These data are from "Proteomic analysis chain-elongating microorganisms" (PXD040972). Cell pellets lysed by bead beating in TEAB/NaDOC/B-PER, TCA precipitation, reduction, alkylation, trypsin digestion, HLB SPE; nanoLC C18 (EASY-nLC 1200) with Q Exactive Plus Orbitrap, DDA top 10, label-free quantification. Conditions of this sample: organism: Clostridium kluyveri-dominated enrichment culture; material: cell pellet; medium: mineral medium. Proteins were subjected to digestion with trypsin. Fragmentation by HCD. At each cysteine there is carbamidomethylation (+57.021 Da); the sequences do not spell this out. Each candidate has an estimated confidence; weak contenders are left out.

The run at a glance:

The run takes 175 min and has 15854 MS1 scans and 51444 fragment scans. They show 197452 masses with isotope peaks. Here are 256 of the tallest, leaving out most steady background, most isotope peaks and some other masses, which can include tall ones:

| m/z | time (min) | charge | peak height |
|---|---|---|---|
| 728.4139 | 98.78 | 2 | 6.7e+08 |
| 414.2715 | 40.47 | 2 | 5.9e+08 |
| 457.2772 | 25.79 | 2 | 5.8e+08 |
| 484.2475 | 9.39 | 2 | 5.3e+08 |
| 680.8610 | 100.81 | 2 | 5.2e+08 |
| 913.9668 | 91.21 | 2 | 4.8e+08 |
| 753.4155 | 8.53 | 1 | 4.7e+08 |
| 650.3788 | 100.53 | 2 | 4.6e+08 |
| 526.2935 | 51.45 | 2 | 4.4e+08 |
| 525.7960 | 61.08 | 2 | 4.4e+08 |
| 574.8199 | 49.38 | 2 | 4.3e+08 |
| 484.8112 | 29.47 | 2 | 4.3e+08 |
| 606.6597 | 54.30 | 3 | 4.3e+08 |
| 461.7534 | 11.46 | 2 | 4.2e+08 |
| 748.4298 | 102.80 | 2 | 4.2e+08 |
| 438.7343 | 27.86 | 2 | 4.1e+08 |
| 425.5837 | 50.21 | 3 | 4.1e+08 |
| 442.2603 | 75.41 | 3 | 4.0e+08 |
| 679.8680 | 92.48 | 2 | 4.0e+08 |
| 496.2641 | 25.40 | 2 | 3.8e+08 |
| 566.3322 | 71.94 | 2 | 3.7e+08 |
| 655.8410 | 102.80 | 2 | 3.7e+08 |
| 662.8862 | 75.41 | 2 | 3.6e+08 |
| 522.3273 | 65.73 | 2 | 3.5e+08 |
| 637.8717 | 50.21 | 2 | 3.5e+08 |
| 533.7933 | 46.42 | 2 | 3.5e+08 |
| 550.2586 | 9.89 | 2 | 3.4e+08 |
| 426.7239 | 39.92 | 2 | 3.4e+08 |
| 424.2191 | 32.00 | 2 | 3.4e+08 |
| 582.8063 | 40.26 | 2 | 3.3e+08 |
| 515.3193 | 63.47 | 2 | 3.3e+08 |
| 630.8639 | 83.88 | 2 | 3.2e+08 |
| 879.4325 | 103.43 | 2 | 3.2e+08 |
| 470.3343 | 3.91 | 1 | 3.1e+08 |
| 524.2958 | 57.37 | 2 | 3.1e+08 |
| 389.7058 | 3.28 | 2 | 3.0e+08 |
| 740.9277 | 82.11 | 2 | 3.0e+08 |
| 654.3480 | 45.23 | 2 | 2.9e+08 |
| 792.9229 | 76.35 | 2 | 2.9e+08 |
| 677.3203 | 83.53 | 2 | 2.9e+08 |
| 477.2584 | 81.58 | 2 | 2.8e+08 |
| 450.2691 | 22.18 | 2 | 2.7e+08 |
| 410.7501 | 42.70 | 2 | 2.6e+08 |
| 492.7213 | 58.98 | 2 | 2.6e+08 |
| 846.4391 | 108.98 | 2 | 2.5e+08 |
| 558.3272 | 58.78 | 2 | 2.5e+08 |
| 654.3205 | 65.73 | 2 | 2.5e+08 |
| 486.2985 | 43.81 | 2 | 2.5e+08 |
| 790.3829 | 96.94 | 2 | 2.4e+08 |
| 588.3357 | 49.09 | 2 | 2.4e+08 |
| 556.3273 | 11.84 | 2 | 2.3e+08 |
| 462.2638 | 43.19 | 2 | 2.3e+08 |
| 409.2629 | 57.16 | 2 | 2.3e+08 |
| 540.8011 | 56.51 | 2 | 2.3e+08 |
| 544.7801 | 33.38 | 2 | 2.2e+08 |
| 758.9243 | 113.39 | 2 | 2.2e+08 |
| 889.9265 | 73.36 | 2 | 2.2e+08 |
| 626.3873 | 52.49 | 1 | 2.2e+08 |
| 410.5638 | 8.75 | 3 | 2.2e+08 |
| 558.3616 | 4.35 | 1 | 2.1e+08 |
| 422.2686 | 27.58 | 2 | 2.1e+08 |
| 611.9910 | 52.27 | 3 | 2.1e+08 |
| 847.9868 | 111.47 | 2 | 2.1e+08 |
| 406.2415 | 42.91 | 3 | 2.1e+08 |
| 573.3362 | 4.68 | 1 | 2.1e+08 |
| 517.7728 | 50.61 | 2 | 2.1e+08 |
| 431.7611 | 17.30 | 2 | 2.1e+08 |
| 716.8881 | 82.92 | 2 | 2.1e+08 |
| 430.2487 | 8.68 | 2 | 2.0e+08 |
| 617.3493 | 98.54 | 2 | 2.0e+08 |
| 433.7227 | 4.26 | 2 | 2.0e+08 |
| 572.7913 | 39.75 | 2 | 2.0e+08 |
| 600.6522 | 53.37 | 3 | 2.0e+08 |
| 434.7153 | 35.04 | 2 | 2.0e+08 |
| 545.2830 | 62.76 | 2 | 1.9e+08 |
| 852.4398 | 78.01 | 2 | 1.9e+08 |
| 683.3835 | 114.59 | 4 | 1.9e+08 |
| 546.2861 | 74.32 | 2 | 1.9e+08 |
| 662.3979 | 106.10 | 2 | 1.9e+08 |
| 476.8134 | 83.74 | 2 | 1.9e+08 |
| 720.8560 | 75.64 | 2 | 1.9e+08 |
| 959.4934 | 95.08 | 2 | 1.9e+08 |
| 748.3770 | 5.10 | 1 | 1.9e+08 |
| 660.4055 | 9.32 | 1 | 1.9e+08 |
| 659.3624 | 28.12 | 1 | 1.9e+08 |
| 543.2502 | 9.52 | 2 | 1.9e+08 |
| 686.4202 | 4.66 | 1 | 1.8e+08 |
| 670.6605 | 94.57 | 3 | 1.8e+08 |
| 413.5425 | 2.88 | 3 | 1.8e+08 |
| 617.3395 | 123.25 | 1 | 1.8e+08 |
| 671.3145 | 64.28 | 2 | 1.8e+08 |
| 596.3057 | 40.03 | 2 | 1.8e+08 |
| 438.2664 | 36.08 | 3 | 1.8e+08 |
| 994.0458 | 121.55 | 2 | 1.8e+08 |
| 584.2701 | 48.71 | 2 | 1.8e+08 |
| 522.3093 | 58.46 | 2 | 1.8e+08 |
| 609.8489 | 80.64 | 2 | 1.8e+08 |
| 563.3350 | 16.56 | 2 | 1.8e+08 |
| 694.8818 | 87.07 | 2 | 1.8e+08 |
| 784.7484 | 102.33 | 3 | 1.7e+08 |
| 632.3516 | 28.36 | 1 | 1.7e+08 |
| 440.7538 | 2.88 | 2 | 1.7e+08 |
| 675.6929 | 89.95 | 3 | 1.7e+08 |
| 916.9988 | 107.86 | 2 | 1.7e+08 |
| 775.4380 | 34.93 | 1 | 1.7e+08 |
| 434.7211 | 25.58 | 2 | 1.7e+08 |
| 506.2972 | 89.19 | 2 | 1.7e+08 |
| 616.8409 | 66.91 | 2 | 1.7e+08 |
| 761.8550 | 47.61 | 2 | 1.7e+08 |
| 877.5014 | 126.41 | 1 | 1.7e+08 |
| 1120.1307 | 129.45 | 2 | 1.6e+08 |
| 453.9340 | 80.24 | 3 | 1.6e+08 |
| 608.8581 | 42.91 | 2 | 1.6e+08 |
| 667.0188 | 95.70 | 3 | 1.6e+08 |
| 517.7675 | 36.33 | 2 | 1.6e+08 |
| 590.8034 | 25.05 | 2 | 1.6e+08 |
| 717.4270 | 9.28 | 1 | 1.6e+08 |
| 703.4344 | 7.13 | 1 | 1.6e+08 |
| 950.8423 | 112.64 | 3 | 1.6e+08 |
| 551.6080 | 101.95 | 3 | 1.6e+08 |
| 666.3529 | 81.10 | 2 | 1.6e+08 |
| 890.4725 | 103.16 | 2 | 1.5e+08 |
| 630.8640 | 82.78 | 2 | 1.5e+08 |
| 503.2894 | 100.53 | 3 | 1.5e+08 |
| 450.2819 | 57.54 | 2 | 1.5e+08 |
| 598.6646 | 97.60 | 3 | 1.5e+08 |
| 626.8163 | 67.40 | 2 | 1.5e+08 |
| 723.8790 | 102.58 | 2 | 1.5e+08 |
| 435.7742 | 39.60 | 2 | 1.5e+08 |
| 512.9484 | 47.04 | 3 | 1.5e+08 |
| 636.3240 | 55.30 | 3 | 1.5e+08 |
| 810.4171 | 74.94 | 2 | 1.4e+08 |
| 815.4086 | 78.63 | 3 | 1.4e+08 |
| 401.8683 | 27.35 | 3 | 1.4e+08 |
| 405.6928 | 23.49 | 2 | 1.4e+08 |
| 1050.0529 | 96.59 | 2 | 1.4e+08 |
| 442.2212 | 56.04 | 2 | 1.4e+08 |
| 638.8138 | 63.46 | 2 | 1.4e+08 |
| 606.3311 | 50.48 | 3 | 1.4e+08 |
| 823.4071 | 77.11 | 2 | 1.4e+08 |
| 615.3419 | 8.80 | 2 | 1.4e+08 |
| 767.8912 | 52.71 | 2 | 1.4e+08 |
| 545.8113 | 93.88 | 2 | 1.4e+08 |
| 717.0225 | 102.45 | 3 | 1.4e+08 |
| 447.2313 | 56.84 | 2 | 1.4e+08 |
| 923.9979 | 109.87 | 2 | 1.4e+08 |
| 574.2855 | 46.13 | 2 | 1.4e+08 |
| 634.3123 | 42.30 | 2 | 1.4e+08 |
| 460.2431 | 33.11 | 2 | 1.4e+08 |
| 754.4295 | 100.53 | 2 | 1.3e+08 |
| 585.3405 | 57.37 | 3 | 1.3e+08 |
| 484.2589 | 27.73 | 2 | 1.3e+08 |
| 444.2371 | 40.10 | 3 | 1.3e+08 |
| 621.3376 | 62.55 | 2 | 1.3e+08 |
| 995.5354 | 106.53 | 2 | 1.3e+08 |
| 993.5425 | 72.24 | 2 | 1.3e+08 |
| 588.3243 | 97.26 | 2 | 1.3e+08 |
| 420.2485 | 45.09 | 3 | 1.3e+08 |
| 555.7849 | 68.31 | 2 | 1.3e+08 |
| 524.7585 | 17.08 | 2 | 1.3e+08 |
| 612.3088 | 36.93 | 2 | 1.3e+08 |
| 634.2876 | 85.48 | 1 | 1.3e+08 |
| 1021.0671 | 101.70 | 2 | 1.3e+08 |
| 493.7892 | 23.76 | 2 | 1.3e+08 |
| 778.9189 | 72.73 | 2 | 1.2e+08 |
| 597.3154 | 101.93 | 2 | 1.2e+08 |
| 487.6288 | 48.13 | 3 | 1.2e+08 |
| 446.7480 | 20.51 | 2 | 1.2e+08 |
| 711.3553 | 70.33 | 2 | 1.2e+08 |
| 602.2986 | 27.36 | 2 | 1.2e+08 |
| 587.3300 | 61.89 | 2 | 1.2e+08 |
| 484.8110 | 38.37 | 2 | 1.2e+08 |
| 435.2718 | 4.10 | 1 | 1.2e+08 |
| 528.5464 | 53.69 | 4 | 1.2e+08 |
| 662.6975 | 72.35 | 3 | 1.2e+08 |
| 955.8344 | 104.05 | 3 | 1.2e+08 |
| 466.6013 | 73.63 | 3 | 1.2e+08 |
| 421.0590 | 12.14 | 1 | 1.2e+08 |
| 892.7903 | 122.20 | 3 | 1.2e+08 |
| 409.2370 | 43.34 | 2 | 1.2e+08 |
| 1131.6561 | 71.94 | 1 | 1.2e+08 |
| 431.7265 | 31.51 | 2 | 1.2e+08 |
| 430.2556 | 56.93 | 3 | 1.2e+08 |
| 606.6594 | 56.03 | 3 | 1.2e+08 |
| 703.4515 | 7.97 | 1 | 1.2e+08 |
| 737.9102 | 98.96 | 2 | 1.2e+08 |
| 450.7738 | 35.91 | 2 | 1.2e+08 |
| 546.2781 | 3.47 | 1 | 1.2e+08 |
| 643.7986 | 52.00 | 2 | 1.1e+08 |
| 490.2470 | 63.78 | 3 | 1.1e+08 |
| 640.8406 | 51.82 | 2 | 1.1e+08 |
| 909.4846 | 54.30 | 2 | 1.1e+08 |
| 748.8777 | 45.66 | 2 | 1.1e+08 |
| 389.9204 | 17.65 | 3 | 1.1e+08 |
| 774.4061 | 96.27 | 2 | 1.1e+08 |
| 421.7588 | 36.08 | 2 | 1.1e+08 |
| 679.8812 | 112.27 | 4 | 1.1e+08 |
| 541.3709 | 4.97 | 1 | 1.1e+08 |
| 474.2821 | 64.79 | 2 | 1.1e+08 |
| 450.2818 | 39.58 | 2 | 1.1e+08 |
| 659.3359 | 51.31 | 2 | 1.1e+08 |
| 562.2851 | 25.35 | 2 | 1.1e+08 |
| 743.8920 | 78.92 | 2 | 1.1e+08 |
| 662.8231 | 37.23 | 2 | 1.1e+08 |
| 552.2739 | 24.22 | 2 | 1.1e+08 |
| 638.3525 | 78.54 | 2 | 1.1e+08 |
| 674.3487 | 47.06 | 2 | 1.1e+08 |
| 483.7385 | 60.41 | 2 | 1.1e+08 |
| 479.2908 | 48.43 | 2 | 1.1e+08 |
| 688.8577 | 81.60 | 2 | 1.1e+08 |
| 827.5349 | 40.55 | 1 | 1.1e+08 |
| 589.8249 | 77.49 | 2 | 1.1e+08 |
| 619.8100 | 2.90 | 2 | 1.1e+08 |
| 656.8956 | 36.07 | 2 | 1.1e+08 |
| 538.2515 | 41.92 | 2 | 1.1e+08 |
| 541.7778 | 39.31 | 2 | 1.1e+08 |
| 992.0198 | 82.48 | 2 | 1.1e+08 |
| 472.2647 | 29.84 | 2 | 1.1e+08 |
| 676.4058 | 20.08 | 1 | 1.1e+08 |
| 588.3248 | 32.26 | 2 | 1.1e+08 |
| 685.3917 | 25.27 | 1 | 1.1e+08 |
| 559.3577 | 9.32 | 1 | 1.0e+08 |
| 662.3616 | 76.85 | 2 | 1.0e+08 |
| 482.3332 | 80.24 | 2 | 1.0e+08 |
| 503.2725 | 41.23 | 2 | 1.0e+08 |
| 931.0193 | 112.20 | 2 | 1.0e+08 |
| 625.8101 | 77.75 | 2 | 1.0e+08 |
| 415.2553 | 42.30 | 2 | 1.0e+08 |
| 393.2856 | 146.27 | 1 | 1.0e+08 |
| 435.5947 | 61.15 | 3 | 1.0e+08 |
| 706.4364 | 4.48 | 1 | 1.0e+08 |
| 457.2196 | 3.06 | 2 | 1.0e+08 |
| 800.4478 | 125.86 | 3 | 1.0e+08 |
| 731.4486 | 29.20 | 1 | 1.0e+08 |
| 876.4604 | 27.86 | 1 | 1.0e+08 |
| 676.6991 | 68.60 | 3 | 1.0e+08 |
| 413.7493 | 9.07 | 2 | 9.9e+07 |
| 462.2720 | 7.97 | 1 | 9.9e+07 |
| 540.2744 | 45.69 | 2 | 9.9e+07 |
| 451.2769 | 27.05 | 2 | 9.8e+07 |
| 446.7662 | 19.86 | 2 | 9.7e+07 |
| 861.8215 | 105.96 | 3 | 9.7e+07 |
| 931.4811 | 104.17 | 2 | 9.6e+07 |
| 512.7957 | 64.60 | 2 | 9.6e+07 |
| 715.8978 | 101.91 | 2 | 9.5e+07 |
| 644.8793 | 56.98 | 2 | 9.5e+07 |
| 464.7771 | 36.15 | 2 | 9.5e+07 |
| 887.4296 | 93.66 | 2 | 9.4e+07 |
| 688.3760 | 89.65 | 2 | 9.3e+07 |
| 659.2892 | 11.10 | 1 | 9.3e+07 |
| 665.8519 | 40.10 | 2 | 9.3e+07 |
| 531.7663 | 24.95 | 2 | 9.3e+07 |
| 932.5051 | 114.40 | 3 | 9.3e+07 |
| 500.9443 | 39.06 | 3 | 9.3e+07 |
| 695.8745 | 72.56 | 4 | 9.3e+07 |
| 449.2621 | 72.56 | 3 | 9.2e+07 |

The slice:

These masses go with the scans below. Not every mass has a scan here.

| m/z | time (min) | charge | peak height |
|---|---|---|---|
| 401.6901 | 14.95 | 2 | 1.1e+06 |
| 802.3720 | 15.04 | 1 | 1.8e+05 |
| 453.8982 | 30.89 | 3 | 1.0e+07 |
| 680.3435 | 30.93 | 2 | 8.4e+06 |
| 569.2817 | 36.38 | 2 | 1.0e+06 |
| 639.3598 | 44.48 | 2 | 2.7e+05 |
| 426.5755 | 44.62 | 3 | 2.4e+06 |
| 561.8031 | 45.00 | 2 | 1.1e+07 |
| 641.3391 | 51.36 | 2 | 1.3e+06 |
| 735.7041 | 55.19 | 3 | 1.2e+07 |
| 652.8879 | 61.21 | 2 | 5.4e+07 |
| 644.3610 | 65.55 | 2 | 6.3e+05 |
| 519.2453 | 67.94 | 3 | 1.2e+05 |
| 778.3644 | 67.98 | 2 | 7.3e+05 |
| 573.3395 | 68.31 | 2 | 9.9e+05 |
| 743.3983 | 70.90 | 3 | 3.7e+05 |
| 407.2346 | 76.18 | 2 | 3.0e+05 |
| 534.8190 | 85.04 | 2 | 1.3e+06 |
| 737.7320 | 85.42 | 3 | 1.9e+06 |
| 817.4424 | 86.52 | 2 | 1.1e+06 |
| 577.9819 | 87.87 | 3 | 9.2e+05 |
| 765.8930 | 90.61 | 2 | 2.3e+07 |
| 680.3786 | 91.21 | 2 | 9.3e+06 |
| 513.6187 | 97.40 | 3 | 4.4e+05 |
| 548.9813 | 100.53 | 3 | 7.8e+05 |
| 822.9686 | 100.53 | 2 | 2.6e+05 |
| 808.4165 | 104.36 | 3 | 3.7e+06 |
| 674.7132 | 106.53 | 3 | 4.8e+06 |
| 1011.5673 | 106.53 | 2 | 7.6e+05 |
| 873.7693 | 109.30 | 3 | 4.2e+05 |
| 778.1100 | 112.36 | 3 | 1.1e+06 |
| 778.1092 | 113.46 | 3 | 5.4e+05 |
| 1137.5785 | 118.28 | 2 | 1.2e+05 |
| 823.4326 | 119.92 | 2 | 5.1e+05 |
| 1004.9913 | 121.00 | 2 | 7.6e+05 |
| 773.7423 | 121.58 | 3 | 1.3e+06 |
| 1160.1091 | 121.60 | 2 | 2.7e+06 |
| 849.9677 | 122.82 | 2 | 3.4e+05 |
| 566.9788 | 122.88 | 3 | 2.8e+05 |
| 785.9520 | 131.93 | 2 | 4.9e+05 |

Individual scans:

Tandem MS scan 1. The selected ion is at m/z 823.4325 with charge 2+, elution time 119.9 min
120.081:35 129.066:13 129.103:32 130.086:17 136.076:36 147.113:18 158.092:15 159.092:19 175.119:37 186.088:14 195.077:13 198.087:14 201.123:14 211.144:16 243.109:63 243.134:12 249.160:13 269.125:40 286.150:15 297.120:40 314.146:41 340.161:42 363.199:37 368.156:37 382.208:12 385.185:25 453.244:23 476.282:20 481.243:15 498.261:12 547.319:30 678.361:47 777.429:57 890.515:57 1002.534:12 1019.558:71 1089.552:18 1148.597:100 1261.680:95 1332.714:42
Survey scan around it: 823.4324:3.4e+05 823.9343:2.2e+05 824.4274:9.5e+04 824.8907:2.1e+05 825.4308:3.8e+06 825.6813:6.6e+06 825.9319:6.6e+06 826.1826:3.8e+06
Fragment annotation: y10 (1148.597) | y11 (1261.680) | y9 (1019.558) | b3 (243.109) | y8 (890.515) | y7 (777.429) | y6 (678.361) | y12 (1332.714) | b4 (314.146) | b4-NH3 (297.120) | b5-NH3 (368.156) | y1 (175.119) | y3 (363.199) | y5 (547.319) | b5 (385.185) | y4 (476.282) | y1-NH3 (158.092) | b6-NH3 (481.243) | a4 (286.150) | NA internal (186.088) | IS internal (201.123) | b2 (129.066) | y9-NH3 (1002.534) | LE internal (243.134) | b6 (498.261)
Peptide call: AGNAALEEIVMAISTR
Match probability: 99%

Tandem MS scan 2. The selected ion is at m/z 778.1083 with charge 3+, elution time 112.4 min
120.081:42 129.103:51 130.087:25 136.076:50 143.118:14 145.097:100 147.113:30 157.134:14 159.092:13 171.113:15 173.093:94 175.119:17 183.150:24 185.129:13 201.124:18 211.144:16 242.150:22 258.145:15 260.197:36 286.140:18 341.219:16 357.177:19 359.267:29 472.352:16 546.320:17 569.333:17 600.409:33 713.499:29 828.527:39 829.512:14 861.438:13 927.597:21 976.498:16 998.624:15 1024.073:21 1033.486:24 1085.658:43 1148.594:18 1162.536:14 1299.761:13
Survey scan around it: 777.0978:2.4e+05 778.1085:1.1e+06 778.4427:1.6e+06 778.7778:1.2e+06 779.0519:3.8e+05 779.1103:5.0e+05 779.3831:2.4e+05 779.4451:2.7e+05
Fragment annotation: a2 (145.097) | b2 (173.093) | y1-H2O (129.103) | y11 (1085.658) | F immonium (120.081) | y8 (828.527) | y2 (260.197) | y6 (600.409) | y1 (147.113) | y3 (359.267) | y7 (713.499) | y1-NH3 (130.087) | AIG internal (242.150) | y21++ (1024.073) | y9 (927.597) | DLGA internal (357.177) | b12 (1148.594) | AVD internal (286.140) | y4 (472.352) | GAIV internal (341.219) | IGS internal (258.145) | y10 (998.624) | IG internal (171.113) | IG-CO internal (143.118) | AI-CO internal (157.134) | y13 (1299.761) | AI internal (185.129)
Peptide call: TAIGSFGGTLKDVSAVDLGAIVIK
Match probability: 99%

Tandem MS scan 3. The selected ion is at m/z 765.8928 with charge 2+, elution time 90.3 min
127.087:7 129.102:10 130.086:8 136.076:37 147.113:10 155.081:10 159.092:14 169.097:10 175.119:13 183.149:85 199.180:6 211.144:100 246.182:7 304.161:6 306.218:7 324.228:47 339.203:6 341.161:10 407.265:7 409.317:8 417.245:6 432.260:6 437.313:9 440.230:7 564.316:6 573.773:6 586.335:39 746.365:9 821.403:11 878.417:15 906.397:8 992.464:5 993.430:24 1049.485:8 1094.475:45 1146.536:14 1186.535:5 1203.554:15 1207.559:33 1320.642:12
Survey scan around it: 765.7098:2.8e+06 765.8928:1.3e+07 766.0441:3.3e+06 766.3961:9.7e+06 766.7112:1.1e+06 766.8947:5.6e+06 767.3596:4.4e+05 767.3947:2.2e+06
Fragment annotation: b2 (211.144) | a2 (183.149) | b3 (324.228) | y9 (1094.475) | y5 (586.335) | y10 (1207.559) | y8 (993.430) | W immonium (159.092) | y11 (1320.642) | PG internal (155.081) | y1-H2O (129.102) | y1 (147.113) | PGW internal (341.161) | b4 (437.313) | y6 (746.365) | y7 (906.397) | a4 (409.317) | y1-NH3 (130.086) | y2 (246.182) | PG-CO internal (127.087) | b3-H2O (306.218) | PGWV internal (440.230) | y3 (432.260)
Peptide call: LPILTSCCPGWVK
Match probability: 99%

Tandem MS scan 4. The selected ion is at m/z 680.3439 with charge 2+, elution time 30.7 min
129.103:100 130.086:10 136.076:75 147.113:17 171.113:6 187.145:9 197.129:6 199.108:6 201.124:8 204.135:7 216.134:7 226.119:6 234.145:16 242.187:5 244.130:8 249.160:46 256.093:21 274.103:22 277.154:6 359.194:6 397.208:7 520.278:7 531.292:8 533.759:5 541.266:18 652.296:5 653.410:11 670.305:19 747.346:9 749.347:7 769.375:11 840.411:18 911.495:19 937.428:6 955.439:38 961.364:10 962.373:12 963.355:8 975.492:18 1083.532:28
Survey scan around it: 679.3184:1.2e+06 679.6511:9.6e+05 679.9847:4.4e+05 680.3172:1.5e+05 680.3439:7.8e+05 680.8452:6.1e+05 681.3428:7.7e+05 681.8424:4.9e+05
Fragment annotation: y1-H2O (129.103) | Y immonium (136.076) | a2 (249.160) | y9 (955.439) | y10 (1083.532) | EGS internal (274.103) | EGS-H2O internal (256.093) | y6 (670.305) | y5 (541.266) | y8 (840.411) | y1 (147.113) | y2 (234.145) | y7 (769.375) | y1-NH3 (130.086) | KD internal (244.130) | y2-H2O (216.134) | b4 (520.278) | y3 (397.208) | AV internal (171.113) | y9-H2O (937.428) | b2 (277.154) | y6-H2O (652.296) | y10-NH3++ (533.759) | LK internal (242.187)
Peptide call: YLKDAVEGSYSK
Match probability: 99%

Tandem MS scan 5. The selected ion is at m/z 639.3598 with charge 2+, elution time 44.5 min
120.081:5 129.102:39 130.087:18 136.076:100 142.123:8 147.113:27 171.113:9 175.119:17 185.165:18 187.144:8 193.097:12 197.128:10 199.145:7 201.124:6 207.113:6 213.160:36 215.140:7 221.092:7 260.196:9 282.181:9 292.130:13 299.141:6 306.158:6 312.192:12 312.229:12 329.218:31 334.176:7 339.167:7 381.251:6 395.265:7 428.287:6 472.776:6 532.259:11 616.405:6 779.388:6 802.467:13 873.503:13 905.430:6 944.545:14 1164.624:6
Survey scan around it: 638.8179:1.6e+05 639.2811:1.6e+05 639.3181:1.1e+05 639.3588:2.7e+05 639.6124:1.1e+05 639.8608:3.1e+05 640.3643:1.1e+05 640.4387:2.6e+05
Fragment annotation: Y immonium (136.076) | y1-H2O (129.102) | y1 (147.113) | y1-NH3 (130.087) | y9 (944.545) | GYA internal (292.130) | y8 (873.503) | y7 (802.467) | GY-CO internal (193.097) | b2 (171.113) | y2 (260.196) | b3 (334.176) | GY internal (221.092) | y11 (1164.624) | b9 (905.430) | y9++ (472.776) | y5 (616.405)
Peptide call: IGYAAADKDIIK
Match probability: 99%

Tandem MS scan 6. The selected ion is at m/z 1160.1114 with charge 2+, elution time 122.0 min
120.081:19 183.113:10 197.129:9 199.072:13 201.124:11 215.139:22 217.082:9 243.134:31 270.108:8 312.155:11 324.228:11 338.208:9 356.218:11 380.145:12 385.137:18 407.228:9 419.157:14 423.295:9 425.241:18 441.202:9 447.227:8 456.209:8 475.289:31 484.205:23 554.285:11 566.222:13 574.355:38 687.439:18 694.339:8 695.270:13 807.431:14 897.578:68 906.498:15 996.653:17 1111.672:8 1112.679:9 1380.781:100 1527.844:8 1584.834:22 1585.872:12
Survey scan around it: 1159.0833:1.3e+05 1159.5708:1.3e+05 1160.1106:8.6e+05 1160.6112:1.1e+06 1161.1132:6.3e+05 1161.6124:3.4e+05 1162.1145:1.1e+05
Fragment annotation: y14 (1380.781) | y9 (897.578) | y6 (574.355) | y5 (475.289) | b2 (243.134) | PGDDV internal (484.205) | a2 (215.139) | F immonium (120.081) | b4-H2O (425.241) | y7 (687.439) | PGDD internal (385.137) | y10 (996.653) | SE-H2O internal (199.072) | SEY internal (380.145) | b3 (356.218) | b5-H2O (554.285) | LS internal (201.124) | DVP internal (312.155) | PII internal (324.228) | LS-H2O internal (183.113) | b3-H2O (338.208) | SE internal (217.082) | VPII internal (423.295) | VP internal (197.129) | y11 isotope (1112.679) | y11 (1111.672) | y15 (1527.844) | PGD internal (270.108)
Peptide call: ELLSEYGFPGDDVPIIVGSALK
Match probability: 99%

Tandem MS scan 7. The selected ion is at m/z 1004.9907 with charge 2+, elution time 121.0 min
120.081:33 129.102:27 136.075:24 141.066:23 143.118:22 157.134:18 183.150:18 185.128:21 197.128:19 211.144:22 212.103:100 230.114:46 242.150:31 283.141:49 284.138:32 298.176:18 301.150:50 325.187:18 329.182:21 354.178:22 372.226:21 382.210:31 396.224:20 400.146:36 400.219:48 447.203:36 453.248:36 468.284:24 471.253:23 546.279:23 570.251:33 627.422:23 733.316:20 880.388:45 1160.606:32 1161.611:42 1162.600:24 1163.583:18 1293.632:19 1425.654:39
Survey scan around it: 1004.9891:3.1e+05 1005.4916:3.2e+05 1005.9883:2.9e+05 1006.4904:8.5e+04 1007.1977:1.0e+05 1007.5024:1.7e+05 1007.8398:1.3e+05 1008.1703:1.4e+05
Fragment annotation: b3-H2O (212.103) | b5 (400.219) | b3 (230.114) | y7 (880.388) | y11 (1425.654) | y3 (400.146) | PWY internal (447.203) | y5 (570.251) | F immonium (120.081) | PW internal (284.138) | b5-H2O (382.210) | AVA internal (242.150) | Y immonium (136.075) | b2-H2O (141.066) | a5 (372.226) | AI internal (185.128) | b4 (329.182) | y6 (733.316) | AI-CO internal (157.134)
Peptide call: GTAVAIAPWYVFYGLHED
Match probability: 85%
Also possible: GTAVAAIPWYVFYGLHED, probability 5%
These differ by one swap of neighbours.

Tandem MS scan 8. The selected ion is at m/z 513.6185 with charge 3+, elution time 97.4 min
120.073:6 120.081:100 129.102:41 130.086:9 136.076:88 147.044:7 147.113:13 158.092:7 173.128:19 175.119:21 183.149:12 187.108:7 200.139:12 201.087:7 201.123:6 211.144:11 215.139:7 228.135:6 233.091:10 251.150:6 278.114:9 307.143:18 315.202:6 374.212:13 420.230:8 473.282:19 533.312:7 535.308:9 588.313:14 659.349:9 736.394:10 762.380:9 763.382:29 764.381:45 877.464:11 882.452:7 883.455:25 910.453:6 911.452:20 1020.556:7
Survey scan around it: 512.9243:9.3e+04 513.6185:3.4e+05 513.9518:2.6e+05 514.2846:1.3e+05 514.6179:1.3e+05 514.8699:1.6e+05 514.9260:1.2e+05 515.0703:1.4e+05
Fragment annotation: Y immonium (136.076) | y1-H2O (129.102) | y2 (307.143) | y1 (147.113) | b2 (278.114) | y1-NH3 (130.086) | y3 (420.230) | y8 (1020.556) | y4 (533.312)
Peptide call: YNLKPLYNLICK
Match probability: 95%

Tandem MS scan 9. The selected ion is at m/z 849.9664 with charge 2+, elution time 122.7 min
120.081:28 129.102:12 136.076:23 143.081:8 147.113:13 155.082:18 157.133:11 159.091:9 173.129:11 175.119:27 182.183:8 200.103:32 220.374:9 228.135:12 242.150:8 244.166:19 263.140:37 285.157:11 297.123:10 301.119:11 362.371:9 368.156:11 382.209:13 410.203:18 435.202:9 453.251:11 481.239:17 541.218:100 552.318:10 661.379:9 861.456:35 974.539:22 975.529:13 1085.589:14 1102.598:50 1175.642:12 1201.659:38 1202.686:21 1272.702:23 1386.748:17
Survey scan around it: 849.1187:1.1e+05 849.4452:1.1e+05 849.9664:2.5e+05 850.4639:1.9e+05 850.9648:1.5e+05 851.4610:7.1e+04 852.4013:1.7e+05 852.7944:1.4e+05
Fragment annotation: y9 (1102.598) | y10 (1201.659) | y7 (861.456) | b3 (200.103) | y1 (175.119) | y11 (1272.702) | y8 (974.539) | b5-NH3 (410.203) | y12 (1386.748) | b6-NH3 (481.239) | NAV internal (285.157) | y5 (661.379) | y3 (435.202)
Peptide call: GAALNAVQIAELLMER
Match probability: 99%

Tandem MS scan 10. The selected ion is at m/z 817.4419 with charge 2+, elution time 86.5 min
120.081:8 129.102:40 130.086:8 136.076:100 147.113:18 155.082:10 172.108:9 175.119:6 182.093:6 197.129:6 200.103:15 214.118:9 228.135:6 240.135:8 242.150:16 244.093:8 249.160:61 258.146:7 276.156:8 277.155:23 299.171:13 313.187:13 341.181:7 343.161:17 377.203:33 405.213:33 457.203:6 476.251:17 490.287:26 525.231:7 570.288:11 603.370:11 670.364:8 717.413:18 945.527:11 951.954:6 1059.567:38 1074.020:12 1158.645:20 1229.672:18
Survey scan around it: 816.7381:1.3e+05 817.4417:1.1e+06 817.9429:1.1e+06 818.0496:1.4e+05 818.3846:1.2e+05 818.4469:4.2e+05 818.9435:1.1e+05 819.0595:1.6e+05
Fragment annotation: Y immonium (136.076) | a2 (249.160) | y1-H2O (129.102) | y9 (1059.567) | y3 (377.203) | b3 (405.213) | y4 (490.287) | b2 (277.155) | y10 (1158.645) | y6 (717.413) | y1 (147.113) | y11 (1229.672) | b4 (476.251) | VNE internal (343.161) | LQ internal (242.150) | QA internal (200.103) | LQA internal (313.187) | QAV internal (299.171) | y8 (945.527) | y5 (603.370) | QA-CO internal (172.108) | VN internal (214.118) | y2 (276.156) | y1-NH3 (130.086) | NE internal (244.093) | y12-H2O++ (670.364) | y2-H2O (258.146) | NEVN internal (457.203) | NI internal (228.135)
Peptide call: YLQAVNEVNIITEK
Match probability: 99%

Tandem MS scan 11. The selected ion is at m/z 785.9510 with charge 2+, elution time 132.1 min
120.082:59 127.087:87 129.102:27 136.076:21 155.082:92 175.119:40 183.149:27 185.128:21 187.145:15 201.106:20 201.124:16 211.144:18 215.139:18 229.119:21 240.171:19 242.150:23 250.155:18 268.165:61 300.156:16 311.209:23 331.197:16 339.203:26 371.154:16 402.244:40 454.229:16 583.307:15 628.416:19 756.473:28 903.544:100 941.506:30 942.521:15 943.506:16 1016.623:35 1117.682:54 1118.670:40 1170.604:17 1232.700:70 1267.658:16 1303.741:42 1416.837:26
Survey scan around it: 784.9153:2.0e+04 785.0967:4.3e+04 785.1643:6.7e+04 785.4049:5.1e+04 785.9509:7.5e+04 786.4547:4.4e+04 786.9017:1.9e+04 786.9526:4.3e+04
Fragment annotation: y8 (903.544) | b2 (155.082) | a2 (127.087) | y11 (1232.700) | b3 (268.165) | F immonium (120.082) | y10 (1117.682) | y12 (1303.741) | y4 (402.244) | y1 (175.119) | y9 (1016.623) | y7 (756.473) | PL-CO internal (183.149) | y13 (1416.837) | b4 (339.203) | a4 (311.209) | QL internal (242.150) | LA internal (185.128) | y6 (628.416) | a3 (240.171) | b3-H2O (250.155) | PL internal (211.144) | TI internal (215.139) | LAD internal (300.156) | b5 (454.229) | TI-CO internal (187.145)
Peptide call: GPLADTIFQLLGGIR
Match probability: 99%

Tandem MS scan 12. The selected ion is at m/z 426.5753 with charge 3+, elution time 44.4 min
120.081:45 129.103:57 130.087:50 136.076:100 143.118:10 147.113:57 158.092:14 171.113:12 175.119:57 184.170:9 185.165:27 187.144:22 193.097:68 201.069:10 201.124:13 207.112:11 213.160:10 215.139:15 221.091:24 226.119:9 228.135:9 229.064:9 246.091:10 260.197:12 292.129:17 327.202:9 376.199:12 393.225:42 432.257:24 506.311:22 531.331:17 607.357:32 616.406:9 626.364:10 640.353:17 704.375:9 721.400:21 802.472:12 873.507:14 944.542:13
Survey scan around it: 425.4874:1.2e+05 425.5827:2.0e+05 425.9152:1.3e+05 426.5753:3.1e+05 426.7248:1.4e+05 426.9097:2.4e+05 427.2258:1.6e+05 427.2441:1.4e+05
Same neutral mass as scan 5, in a different charge state and at about the same time. Shared peaks include that scan's b2, y1, y2, y5, y7, y8 and y9.
Fragment annotation: Y immonium (136.076) | y1 (147.113) | y1-H2O (129.103) | y1-NH3 (130.087) | y7-NH3++ (393.225) | y3++ (187.144) | GYA internal (292.129) | y8 (873.507) | y9 (944.542) | b2 (171.113) | y2 (260.197) | y7 (802.472) | a2 (143.118) | y5 (616.406)
Peptide call: IGYAAADKDIIK
Match probability: 99%

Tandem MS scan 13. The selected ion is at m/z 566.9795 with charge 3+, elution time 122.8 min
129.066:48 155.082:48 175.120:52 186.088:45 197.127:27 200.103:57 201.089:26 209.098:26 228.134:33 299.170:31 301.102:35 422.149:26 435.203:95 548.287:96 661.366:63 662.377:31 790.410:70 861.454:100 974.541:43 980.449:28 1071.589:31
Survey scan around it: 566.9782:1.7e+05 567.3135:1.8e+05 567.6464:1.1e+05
The same neutral mass as scan 9, at another charge and at about the same time. Recurring here: that scan's b3, y1, y3, y5, y7 and y8.
Fragment annotation: y7 (861.454) | y4 (548.287) | y3 (435.203) | y6 (790.410) | y5 (661.366) | b3 (200.103) | y1 (175.120) | b2 (129.066) | NA internal (186.088) | y8 (974.541) | LN internal (228.134) | ALN internal (299.170) | y3-H2O++ (209.098) | AE internal (201.089)
Peptide call: GAALNAVQIAELLMER
Match probability: 99%

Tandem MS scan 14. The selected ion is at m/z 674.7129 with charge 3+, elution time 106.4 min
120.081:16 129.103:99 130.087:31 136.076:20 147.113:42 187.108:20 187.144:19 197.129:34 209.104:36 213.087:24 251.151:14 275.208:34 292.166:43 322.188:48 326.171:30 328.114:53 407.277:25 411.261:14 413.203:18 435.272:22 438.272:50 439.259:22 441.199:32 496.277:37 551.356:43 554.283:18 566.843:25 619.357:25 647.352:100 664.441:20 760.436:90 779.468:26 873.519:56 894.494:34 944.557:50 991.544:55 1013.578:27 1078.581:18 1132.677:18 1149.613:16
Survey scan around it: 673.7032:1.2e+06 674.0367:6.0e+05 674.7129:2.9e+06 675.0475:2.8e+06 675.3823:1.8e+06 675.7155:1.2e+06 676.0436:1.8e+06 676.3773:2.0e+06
Fragment annotation: b6 (647.352) | y1-H2O (129.103) | b7 (760.436) | b8 (873.519) | y8 (991.544) | PDD internal (328.114) | b9 (944.557) | y3 (438.272) | IAH internal (322.188) | y4 (551.356) | YK internal (292.166) | y1 (147.113) | y8++ (496.277) | AH internal (209.104) | y2 (275.208) | y7 (894.494) | a2 (197.129) | PDDI internal (441.199) | y1-NH3 (130.087) | b3 (326.171) | b10-H2O (1013.578) | y6 (779.468) | a6 (619.357) | PD internal (213.087) | b4 (439.259) | IAHI internal (435.272) | y5 (664.441) | Y immonium (136.076) | y9 (1078.581) | PDDII internal (554.283) | y10 (1149.613) | a4 (411.261) | HI internal (251.151)
Peptide call: [Gln->pyro-Glu]-QITIAHIIASPDDIIYKK
Match probability: 99%

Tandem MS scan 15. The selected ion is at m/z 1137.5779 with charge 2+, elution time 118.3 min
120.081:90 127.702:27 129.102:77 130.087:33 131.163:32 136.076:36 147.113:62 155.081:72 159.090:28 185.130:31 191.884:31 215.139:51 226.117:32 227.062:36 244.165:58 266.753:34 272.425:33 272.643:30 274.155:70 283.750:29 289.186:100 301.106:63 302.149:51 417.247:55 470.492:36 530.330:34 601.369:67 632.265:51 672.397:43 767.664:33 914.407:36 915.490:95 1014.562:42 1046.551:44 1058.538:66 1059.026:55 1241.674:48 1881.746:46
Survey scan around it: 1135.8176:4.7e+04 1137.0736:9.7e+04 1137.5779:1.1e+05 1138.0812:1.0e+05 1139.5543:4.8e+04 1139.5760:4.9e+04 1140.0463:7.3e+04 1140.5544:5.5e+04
Fragment annotation: y3 (289.186) | y9 (915.490) | F immonium (120.081) | y1-H2O (129.102) | y6 (601.369) | y1 (147.113) | y4 (417.247) | PGF internal (302.149) | y12 (1241.674) | y7 (672.397) | y10 (1014.562) | y5 (530.330) | y1-NH3 (130.087)
Peptide call: GTPGFSGADLENLVNEAALQAAK at M+1
Match probability: 90%

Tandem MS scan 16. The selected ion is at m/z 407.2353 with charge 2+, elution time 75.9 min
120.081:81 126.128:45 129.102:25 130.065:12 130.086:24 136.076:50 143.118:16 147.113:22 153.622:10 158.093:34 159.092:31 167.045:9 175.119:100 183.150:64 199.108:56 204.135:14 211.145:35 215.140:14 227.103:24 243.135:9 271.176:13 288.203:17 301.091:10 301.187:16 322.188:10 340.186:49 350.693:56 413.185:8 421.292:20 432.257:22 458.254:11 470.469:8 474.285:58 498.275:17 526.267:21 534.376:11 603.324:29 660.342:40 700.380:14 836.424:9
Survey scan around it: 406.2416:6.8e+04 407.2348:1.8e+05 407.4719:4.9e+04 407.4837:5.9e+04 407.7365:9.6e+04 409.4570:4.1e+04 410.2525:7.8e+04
Fragment annotation: none
Peptide call: no reliable match

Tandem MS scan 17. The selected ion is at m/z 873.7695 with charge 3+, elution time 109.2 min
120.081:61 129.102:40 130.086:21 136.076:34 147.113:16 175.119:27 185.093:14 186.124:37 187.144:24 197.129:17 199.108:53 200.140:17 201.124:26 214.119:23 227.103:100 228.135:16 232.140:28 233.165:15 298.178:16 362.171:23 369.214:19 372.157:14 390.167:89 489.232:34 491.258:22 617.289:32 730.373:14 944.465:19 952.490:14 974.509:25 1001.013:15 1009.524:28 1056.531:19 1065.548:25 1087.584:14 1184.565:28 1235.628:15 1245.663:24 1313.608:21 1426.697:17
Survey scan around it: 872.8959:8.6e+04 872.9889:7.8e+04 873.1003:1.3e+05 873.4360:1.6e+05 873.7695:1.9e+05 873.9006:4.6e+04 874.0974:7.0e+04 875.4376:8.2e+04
Fragment annotation: none
Peptide call: unknown

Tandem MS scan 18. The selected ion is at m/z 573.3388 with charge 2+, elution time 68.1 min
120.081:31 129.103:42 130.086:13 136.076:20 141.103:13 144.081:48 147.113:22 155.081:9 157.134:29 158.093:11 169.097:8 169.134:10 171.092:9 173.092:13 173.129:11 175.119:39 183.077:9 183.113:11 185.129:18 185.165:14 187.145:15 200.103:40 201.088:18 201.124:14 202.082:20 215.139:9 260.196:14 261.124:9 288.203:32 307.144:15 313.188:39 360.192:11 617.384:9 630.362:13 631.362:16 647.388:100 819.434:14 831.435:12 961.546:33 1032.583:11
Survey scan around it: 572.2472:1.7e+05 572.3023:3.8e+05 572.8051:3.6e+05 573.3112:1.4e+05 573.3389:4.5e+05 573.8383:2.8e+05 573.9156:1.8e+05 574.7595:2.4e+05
Fragment annotation: y5 (647.388) | y1 (175.119) | y8 (961.546) | y2 (288.203) | a2 (157.134) | Y immonium (136.076) | b2 (185.129) | y5-NH3 (630.362) | y9 (1032.583) | y1-NH3 (158.093) | PYV internal (360.192)
Peptide call: LASNIPYVIR
Match probability: 99%

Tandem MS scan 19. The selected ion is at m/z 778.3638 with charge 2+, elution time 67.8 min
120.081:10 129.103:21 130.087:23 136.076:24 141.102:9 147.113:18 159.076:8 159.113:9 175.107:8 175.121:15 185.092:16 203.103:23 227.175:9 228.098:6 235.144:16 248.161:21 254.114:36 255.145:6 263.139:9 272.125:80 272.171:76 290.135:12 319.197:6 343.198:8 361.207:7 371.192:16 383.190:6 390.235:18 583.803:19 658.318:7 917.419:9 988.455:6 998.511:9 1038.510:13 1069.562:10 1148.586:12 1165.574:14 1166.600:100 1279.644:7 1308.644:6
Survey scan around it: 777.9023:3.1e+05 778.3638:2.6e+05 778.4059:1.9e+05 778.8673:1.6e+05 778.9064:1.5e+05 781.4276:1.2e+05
Fragment annotation: PSS internal (272.125) | y2 (272.171) | PSS-H2O internal (254.114) | Y immonium (136.076) | a2 (235.144) | y1 (175.121) | F immonium (120.081) | y9 (917.419) | b2 (263.139) | y6 (658.318) | y10 (988.455) | y2-NH3 (255.145)
Peptide call: YVASFAGMAPSSDPR
Match probability: 90%

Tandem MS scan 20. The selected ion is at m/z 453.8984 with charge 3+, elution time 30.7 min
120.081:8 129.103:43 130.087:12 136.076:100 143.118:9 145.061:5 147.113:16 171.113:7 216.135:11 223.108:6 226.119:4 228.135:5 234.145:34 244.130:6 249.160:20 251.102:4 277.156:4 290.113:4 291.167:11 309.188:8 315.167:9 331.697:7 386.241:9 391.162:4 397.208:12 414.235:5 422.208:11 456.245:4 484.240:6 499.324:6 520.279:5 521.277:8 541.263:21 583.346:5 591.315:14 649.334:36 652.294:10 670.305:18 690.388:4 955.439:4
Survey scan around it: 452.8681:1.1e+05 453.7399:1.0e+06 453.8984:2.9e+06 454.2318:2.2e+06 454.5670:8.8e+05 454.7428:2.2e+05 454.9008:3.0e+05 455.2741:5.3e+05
The same neutral mass as scan 4, in a different charge state and at about the same time. Shared peaks include that scan's b2, b4, y1, y2, y3, y5, y6 and y9.
Fragment annotation: Y immonium (136.076) | y1-H2O (129.103) | y2 (234.145) | y5 (541.263) | a2 (249.160) | y6 (670.305) | y1 (147.113) | b5 (591.315) | y3 (397.208) | y1-NH3 (130.087) | y2-H2O (216.135) | y6-H2O (652.294) | KDA internal (315.167) | AV-CO internal (143.118) | AV internal (171.113) | y4 (484.240) | SY-CO internal (223.108) | KD internal (244.130) | GS internal (145.061) | KDAV internal (414.235) | b4 (520.279) | b2 (277.156) | y9 (955.439) | SY internal (251.102) | b6 (690.388)
Peptide call: YLKDAVEGSYSK
Match probability: 99%

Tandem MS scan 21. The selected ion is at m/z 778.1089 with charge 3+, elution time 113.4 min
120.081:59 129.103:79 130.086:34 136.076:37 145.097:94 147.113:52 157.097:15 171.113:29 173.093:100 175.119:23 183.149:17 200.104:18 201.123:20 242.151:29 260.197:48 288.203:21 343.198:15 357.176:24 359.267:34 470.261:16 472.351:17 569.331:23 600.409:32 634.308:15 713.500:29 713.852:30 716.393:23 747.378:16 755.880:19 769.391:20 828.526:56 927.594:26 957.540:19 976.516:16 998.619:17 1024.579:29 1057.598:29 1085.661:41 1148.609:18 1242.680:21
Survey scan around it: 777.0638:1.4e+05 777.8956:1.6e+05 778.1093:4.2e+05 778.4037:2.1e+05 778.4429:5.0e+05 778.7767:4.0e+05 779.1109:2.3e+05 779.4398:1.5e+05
Same precursor as scan 2. Shared peaks include that scan's y3, y4, y6, y7, y8, y9, y10 and y11.
Fragment annotation: b2 (173.093) | a2 (145.097) | y1-H2O (129.103) | F immonium (120.081) | y8 (828.526) | y1 (147.113) | y2 (260.197) | y11 (1085.661) | y3 (359.267) | y1-NH3 (130.086) | y6 (600.409) | y7 (713.500) | AIG internal (242.151) | IG internal (171.113) | y9 (927.594) | DLGA internal (357.176) | b12 (1148.609) | y4 (472.351) | y10 (998.619) | b4 (343.198)
Peptide call: TAIGSFGGTLKDVSAVDLGAIVIK
Match probability: 99%

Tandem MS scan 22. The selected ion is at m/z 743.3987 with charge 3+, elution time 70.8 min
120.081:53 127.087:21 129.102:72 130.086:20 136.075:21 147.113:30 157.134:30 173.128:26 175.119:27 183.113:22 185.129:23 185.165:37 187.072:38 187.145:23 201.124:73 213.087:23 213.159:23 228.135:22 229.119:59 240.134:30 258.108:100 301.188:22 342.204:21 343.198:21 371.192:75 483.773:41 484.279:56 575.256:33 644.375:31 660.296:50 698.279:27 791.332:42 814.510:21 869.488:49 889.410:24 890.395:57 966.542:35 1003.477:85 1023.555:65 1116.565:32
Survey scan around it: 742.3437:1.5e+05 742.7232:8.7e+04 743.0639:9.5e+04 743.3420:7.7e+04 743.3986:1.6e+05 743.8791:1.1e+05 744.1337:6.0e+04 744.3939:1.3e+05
Fragment annotation: y10 (1023.555) | y9++ isotope (484.279) | y8 (869.488) | y9++ (483.773) | y9 (966.542) | y6 (644.375) | b2-H2O (240.134) | y1 (175.119)
Peptide call: EKVGGTVTVVSM[Oxidation]GPPQAVDALR at M+1
Match probability: 60%
Also possible: another sequence or form, probability 40%

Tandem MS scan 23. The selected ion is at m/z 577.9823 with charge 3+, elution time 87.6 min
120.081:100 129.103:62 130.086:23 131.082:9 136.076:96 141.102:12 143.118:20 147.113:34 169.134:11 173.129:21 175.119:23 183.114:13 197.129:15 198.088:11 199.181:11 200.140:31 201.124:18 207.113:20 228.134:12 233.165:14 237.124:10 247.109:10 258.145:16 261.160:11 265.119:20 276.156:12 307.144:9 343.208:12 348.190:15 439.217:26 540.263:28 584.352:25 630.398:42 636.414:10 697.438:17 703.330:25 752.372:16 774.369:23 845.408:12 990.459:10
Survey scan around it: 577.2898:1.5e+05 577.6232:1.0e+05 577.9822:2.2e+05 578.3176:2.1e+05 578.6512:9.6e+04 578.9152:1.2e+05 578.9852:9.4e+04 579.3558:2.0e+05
Fragment annotation: F immonium (120.081) | Y immonium (136.076) | y1-H2O (129.103) | b6 (630.398) | y1 (147.113) | y4 (540.263) | y3 (439.217) | y5 (703.330) | y1-NH3 (130.086) | y6 (774.369) | YT internal (265.119) | y2-H2O (258.145) | LF-CO internal (233.165) | GIG internal (228.134) | y2 (276.156) | y7 (845.408) | LF internal (261.160) | YT-CO internal (237.124) | YT-H2O internal (247.109)
Peptide call: KLFLAGIGSAAYTYEK
Match probability: 99%

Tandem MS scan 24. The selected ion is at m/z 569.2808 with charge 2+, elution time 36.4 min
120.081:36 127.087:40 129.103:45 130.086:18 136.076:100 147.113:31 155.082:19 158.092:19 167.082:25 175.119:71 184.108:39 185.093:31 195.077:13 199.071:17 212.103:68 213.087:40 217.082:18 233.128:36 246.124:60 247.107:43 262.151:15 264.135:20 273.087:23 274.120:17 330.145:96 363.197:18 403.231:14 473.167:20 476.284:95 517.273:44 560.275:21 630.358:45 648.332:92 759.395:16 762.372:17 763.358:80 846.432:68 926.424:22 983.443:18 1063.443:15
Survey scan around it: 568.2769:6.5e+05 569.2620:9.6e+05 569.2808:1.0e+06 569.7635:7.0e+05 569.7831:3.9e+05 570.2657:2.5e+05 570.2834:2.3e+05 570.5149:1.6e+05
Fragment annotation: Y immonium (136.076) | y1 (175.119) | y7 (846.432) | y5 (630.358) | y4 (517.273) | precursor-H2O++ (560.275) | a2 (264.135) | y1-NH3 (158.092) | b2-H2O (274.120) | y6 (759.395) | y3 (403.231)
Peptide call: QYSELNVER
Match probability: 99%

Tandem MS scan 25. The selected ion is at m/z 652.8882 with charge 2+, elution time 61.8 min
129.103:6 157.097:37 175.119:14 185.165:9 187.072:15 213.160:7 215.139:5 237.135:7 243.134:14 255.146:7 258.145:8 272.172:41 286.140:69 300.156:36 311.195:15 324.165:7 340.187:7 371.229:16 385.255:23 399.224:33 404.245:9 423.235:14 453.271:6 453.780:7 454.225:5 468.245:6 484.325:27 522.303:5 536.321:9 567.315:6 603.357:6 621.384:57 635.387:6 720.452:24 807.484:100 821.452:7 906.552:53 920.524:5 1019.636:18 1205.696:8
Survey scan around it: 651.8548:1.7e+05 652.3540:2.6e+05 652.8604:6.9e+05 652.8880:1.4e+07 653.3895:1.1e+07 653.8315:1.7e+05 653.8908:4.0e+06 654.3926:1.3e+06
Fragment annotation: y7 (807.484) | b3 (286.140) | y5 (621.384) | y8 (906.552) | y2 (272.172) | b2 (157.097) | GEL internal (300.156) | b4 (399.224) | y4 (484.325) | y6 (720.452) | y3 (385.255) | y9 (1019.636) | a4 (371.229) | GE internal (187.072) | VSVH internal (423.235) | y1 (175.119) | EL internal (243.134) | y7++ (404.245) | LV-CO internal (185.165) | y11 (1205.696) | a3 (258.145) | VH internal (237.135) | y8++ (453.780) | b8 (821.452) | SVH internal (324.165) | y2-NH3 (255.146) | LV internal (213.160) | a2 (129.103) | b6-H2O (567.315) | y11++ (603.357) | EL-CO internal (215.139) | b9 (920.524)
Peptide call: VGELVSVHVIPR
Match probability: 80%
Also possible: VGEIVSVHVIPR, probability 15%
The I/L forms fit the peaks equally well.

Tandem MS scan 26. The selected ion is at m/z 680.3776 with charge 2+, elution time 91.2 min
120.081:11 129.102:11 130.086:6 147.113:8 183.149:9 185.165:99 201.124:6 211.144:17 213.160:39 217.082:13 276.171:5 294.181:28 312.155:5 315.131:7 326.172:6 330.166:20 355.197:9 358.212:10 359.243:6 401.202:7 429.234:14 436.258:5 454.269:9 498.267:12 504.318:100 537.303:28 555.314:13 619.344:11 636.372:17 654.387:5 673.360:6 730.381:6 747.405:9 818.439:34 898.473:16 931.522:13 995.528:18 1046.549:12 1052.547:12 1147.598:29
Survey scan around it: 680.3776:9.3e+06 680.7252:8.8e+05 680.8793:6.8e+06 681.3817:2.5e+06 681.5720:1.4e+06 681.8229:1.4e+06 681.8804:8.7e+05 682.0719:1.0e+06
Fragment annotation: y4 (504.318) | a2 (185.165) | b2 (213.160) | y7 (818.439) | y10 (1147.598) | y2 (294.181) | ITD internal (330.166) | PL internal (211.144) | b4 (429.234) | TD internal (217.082) | y8 (931.522) | y9 (1046.549) | y1-H2O (129.102) | F immonium (120.081) | y5 (619.344) | PLF internal (358.212) | y6 (747.405) | PL-CO internal (183.149) | y1 (147.113) | AQD internal (315.131) | TDIA internal (401.202) | y6-NH3 (730.381) | DPL internal (326.172) | y1-NH3 (130.086) | y2-H2O (276.171) | ITD-H2O internal (312.155)
Peptide call: VITDIAQDPLFK
Match probability: 99%

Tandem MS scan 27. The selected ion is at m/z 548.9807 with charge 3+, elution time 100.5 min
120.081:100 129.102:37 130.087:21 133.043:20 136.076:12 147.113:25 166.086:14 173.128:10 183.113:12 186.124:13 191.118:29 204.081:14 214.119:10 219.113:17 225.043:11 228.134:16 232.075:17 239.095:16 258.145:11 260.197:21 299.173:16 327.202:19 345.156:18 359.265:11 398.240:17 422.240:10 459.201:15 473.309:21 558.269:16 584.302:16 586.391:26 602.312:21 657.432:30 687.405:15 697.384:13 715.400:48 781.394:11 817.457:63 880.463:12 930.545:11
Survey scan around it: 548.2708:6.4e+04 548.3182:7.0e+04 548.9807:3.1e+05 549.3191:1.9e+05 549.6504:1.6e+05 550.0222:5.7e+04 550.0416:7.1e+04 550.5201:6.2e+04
Fragment annotation: y7 (817.457) | b7 (715.400) | y1-H2O (129.102) | y6 (657.432) | y5 (586.391) | y1 (147.113) | b6 (602.312) | y4 (473.309) | y1-NH3 (130.087) | y2 (260.197) | C(cam) immonium (133.043) | INV internal (327.202) | CA internal (232.075) | AINV internal (398.240) | b6-H2O (584.302) | AIN internal (299.173) | IN internal (228.134) | CAIN internal (459.201) | a7 (687.405) | CA-CO internal (204.081) | b7-H2O (697.384) | NV-CO internal (186.124) | y3 (359.265) | b2 (258.145) | y8 (930.545) | NV internal (214.119)
Peptide call: KEGVTSLICAINVLK
Match probability: 99%

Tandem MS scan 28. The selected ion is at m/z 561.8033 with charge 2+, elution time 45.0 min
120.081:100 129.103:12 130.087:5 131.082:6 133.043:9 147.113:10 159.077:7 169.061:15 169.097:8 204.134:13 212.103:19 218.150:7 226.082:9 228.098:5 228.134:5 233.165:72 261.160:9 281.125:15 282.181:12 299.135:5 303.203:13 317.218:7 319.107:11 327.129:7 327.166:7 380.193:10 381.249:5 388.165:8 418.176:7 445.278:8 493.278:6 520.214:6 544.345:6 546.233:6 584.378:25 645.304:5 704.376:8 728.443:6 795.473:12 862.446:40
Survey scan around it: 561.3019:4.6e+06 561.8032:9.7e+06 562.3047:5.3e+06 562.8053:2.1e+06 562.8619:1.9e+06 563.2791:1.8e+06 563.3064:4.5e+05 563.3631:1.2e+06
Fragment annotation: F immonium (120.081) | a2 (233.165) | y8 (862.446) | y1-H2O (129.103) | SAC internal (319.107) | y1 (147.113) | C(cam) immonium (133.043) | b2 (261.160) | CVQ internal (388.165) | y4 (445.278) | y6 (704.376) | y3 (317.218) | SACV internal (418.176) | SA internal (159.077) | y2 (218.150) | y5 (544.345) | SA-CO internal (131.082) | y1-NH3 (130.087) | VQ internal (228.134)
Peptide call: FISACVQVAK
Match probability: 99%

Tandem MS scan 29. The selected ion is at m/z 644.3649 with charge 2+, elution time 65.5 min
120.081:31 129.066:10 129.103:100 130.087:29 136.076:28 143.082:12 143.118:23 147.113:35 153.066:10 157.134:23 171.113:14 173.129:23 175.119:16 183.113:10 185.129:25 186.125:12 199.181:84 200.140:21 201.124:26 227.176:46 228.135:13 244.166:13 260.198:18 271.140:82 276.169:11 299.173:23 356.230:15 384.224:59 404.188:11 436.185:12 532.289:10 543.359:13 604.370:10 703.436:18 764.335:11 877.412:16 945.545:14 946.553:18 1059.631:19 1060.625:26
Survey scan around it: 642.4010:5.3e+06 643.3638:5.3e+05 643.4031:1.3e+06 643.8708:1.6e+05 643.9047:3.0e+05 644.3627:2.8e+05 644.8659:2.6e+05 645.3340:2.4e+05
Fragment annotation: y1-H2O (129.103) | y1 (147.113) | y1-NH3 (130.087) | y6 (703.436) | y5 (604.370)
Peptide call: [Gln->pyro-Glu]-QTASTIVDLTKK
Match probability: 45%
Also possible: another sequence or form, probability 55%

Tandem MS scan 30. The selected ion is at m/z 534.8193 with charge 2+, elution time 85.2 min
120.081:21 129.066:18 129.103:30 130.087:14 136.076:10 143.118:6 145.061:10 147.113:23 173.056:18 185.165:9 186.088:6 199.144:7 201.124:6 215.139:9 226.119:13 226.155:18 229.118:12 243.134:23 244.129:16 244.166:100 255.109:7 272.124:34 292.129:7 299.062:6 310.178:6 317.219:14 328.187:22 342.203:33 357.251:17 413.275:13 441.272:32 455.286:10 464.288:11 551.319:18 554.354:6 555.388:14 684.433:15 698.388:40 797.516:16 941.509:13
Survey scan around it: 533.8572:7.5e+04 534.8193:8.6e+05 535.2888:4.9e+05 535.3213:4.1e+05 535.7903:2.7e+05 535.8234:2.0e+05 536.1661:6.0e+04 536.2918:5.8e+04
Fragment annotation: y2 (244.166) | b3 (272.124) | VLE internal (342.203) | VLEV internal (441.272) | y1-H2O (129.103) | y1 (147.113) | EVV internal (328.187) | y2-H2O (226.155) | b2 (173.056) | y3 (357.251) | a3 (244.129) | y7 (797.516) | y6 (684.433) | y5 (555.388) | y1-NH3 (130.087) | a2 (145.061) | EVV-H2O internal (310.178)
Peptide call: DGVLEVVLPK
Match probability: 99%

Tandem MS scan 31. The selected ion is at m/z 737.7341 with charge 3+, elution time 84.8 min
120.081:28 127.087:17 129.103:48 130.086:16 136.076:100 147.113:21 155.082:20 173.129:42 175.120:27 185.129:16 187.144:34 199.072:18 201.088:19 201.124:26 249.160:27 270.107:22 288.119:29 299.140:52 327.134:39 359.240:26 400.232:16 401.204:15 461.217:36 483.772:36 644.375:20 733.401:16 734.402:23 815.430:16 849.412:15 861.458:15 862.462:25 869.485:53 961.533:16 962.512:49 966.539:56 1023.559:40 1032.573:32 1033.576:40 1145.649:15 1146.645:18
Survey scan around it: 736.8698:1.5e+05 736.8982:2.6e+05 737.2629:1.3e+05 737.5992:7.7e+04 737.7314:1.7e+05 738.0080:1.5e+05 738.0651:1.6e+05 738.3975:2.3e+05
Fragment annotation: y9 (966.539) | y8 (869.485) | y10 (1023.559) | y9++ (483.772) | y21-H2O++ (1032.573) | y1 (175.120) | y3 (359.240) | y17-NH3++ (862.462) | y6 (644.375)
Peptide call: EKVGGTVTVVSMGPPQAVDALR
Match probability: 90%

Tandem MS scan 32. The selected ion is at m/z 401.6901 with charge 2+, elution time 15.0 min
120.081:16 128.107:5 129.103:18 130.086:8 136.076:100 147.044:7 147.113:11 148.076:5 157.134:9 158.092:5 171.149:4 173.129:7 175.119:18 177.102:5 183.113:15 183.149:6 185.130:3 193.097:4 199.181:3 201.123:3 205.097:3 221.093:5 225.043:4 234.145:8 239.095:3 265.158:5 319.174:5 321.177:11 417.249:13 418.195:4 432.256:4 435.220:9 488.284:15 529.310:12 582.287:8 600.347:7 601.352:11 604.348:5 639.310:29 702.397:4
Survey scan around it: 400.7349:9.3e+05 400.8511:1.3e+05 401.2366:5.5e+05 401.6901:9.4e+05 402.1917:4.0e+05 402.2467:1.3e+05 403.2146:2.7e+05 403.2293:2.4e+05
Fragment annotation: Y immonium (136.076) | y6 (639.310) | y1-H2O (129.103) | F immonium (120.081) | y3 (321.177) | y1 (147.113) | y4 (435.220) | y1-NH3 (130.086) | y2 (234.145) | y5 (582.287) | GF-CO internal (177.102) | b2 (221.093) | a2 (193.097) | y4-NH3 (418.195) | GF internal (205.097)
Peptide call: YGFNSSK
Match probability: 99%

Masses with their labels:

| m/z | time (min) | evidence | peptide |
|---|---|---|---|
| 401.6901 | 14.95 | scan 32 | YGFNSSK |
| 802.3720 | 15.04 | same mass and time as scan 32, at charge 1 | YGFNSSK |
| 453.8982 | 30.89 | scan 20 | YLKDAVEGSYSK |
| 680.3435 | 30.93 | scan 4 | YLKDAVEGSYSK |
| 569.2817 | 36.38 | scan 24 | QYSELNVER |
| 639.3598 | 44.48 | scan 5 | IGYAAADKDIIK |
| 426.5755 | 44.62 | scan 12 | IGYAAADKDIIK |
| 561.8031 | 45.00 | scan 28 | FISACVQVAK |
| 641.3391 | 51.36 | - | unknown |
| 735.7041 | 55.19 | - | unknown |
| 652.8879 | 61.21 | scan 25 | VGELVSVHVIPR (I or L uncertain) |
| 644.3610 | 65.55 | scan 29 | [Gln->pyro-Glu]-QTASTIVDLTKK (only a guess) |
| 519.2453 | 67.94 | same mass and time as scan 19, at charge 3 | YVASFAGMAPSSDPR |
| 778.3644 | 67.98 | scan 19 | YVASFAGMAPSSDPR |
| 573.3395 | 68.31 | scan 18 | LASNIPYVIR |
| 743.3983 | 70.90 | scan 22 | EKVGGTVTVVSM[Oxidation]GPPQAVDALR at M+1 (uncertain) |
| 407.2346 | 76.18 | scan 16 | unknown |
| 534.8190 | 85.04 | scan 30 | DGVLEVVLPK |
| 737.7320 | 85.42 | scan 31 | EKVGGTVTVVSMGPPQAVDALR |
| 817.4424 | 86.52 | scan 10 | YLQAVNEVNIITEK |
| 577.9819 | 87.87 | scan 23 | KLFLAGIGSAAYTYEK |
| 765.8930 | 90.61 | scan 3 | LPILTSCCPGWVK |
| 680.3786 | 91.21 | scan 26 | VITDIAQDPLFK |
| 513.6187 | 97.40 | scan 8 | YNLKPLYNLICK |
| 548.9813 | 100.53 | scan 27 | KEGVTSLICAINVLK |
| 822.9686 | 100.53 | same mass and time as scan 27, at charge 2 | KEGVTSLICAINVLK |
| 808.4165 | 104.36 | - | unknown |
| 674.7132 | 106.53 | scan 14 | [Gln->pyro-Glu]-QITIAHIIASPDDIIYKK |
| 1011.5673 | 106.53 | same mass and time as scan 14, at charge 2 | [Gln->pyro-Glu]-QITIAHIIASPDDIIYKK |
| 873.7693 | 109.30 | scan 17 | unknown |
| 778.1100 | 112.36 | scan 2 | TAIGSFGGTLKDVSAVDLGAIVIK |
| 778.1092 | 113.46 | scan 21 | TAIGSFGGTLKDVSAVDLGAIVIK |
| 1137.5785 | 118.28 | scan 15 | GTPGFSGADLENLVNEAALQAAK at M+1 |
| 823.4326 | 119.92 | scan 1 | AGNAALEEIVMAISTR |
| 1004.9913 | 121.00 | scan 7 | GTAVAIAPWYVFYGLHED |
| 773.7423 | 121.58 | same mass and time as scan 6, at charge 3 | ELLSEYGFPGDDVPIIVGSALK |
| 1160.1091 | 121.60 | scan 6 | ELLSEYGFPGDDVPIIVGSALK |
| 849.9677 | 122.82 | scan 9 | GAALNAVQIAELLMER |
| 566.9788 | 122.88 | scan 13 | GAALNAVQIAELLMER |
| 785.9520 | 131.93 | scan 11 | GPLADTIFQLLGGIR |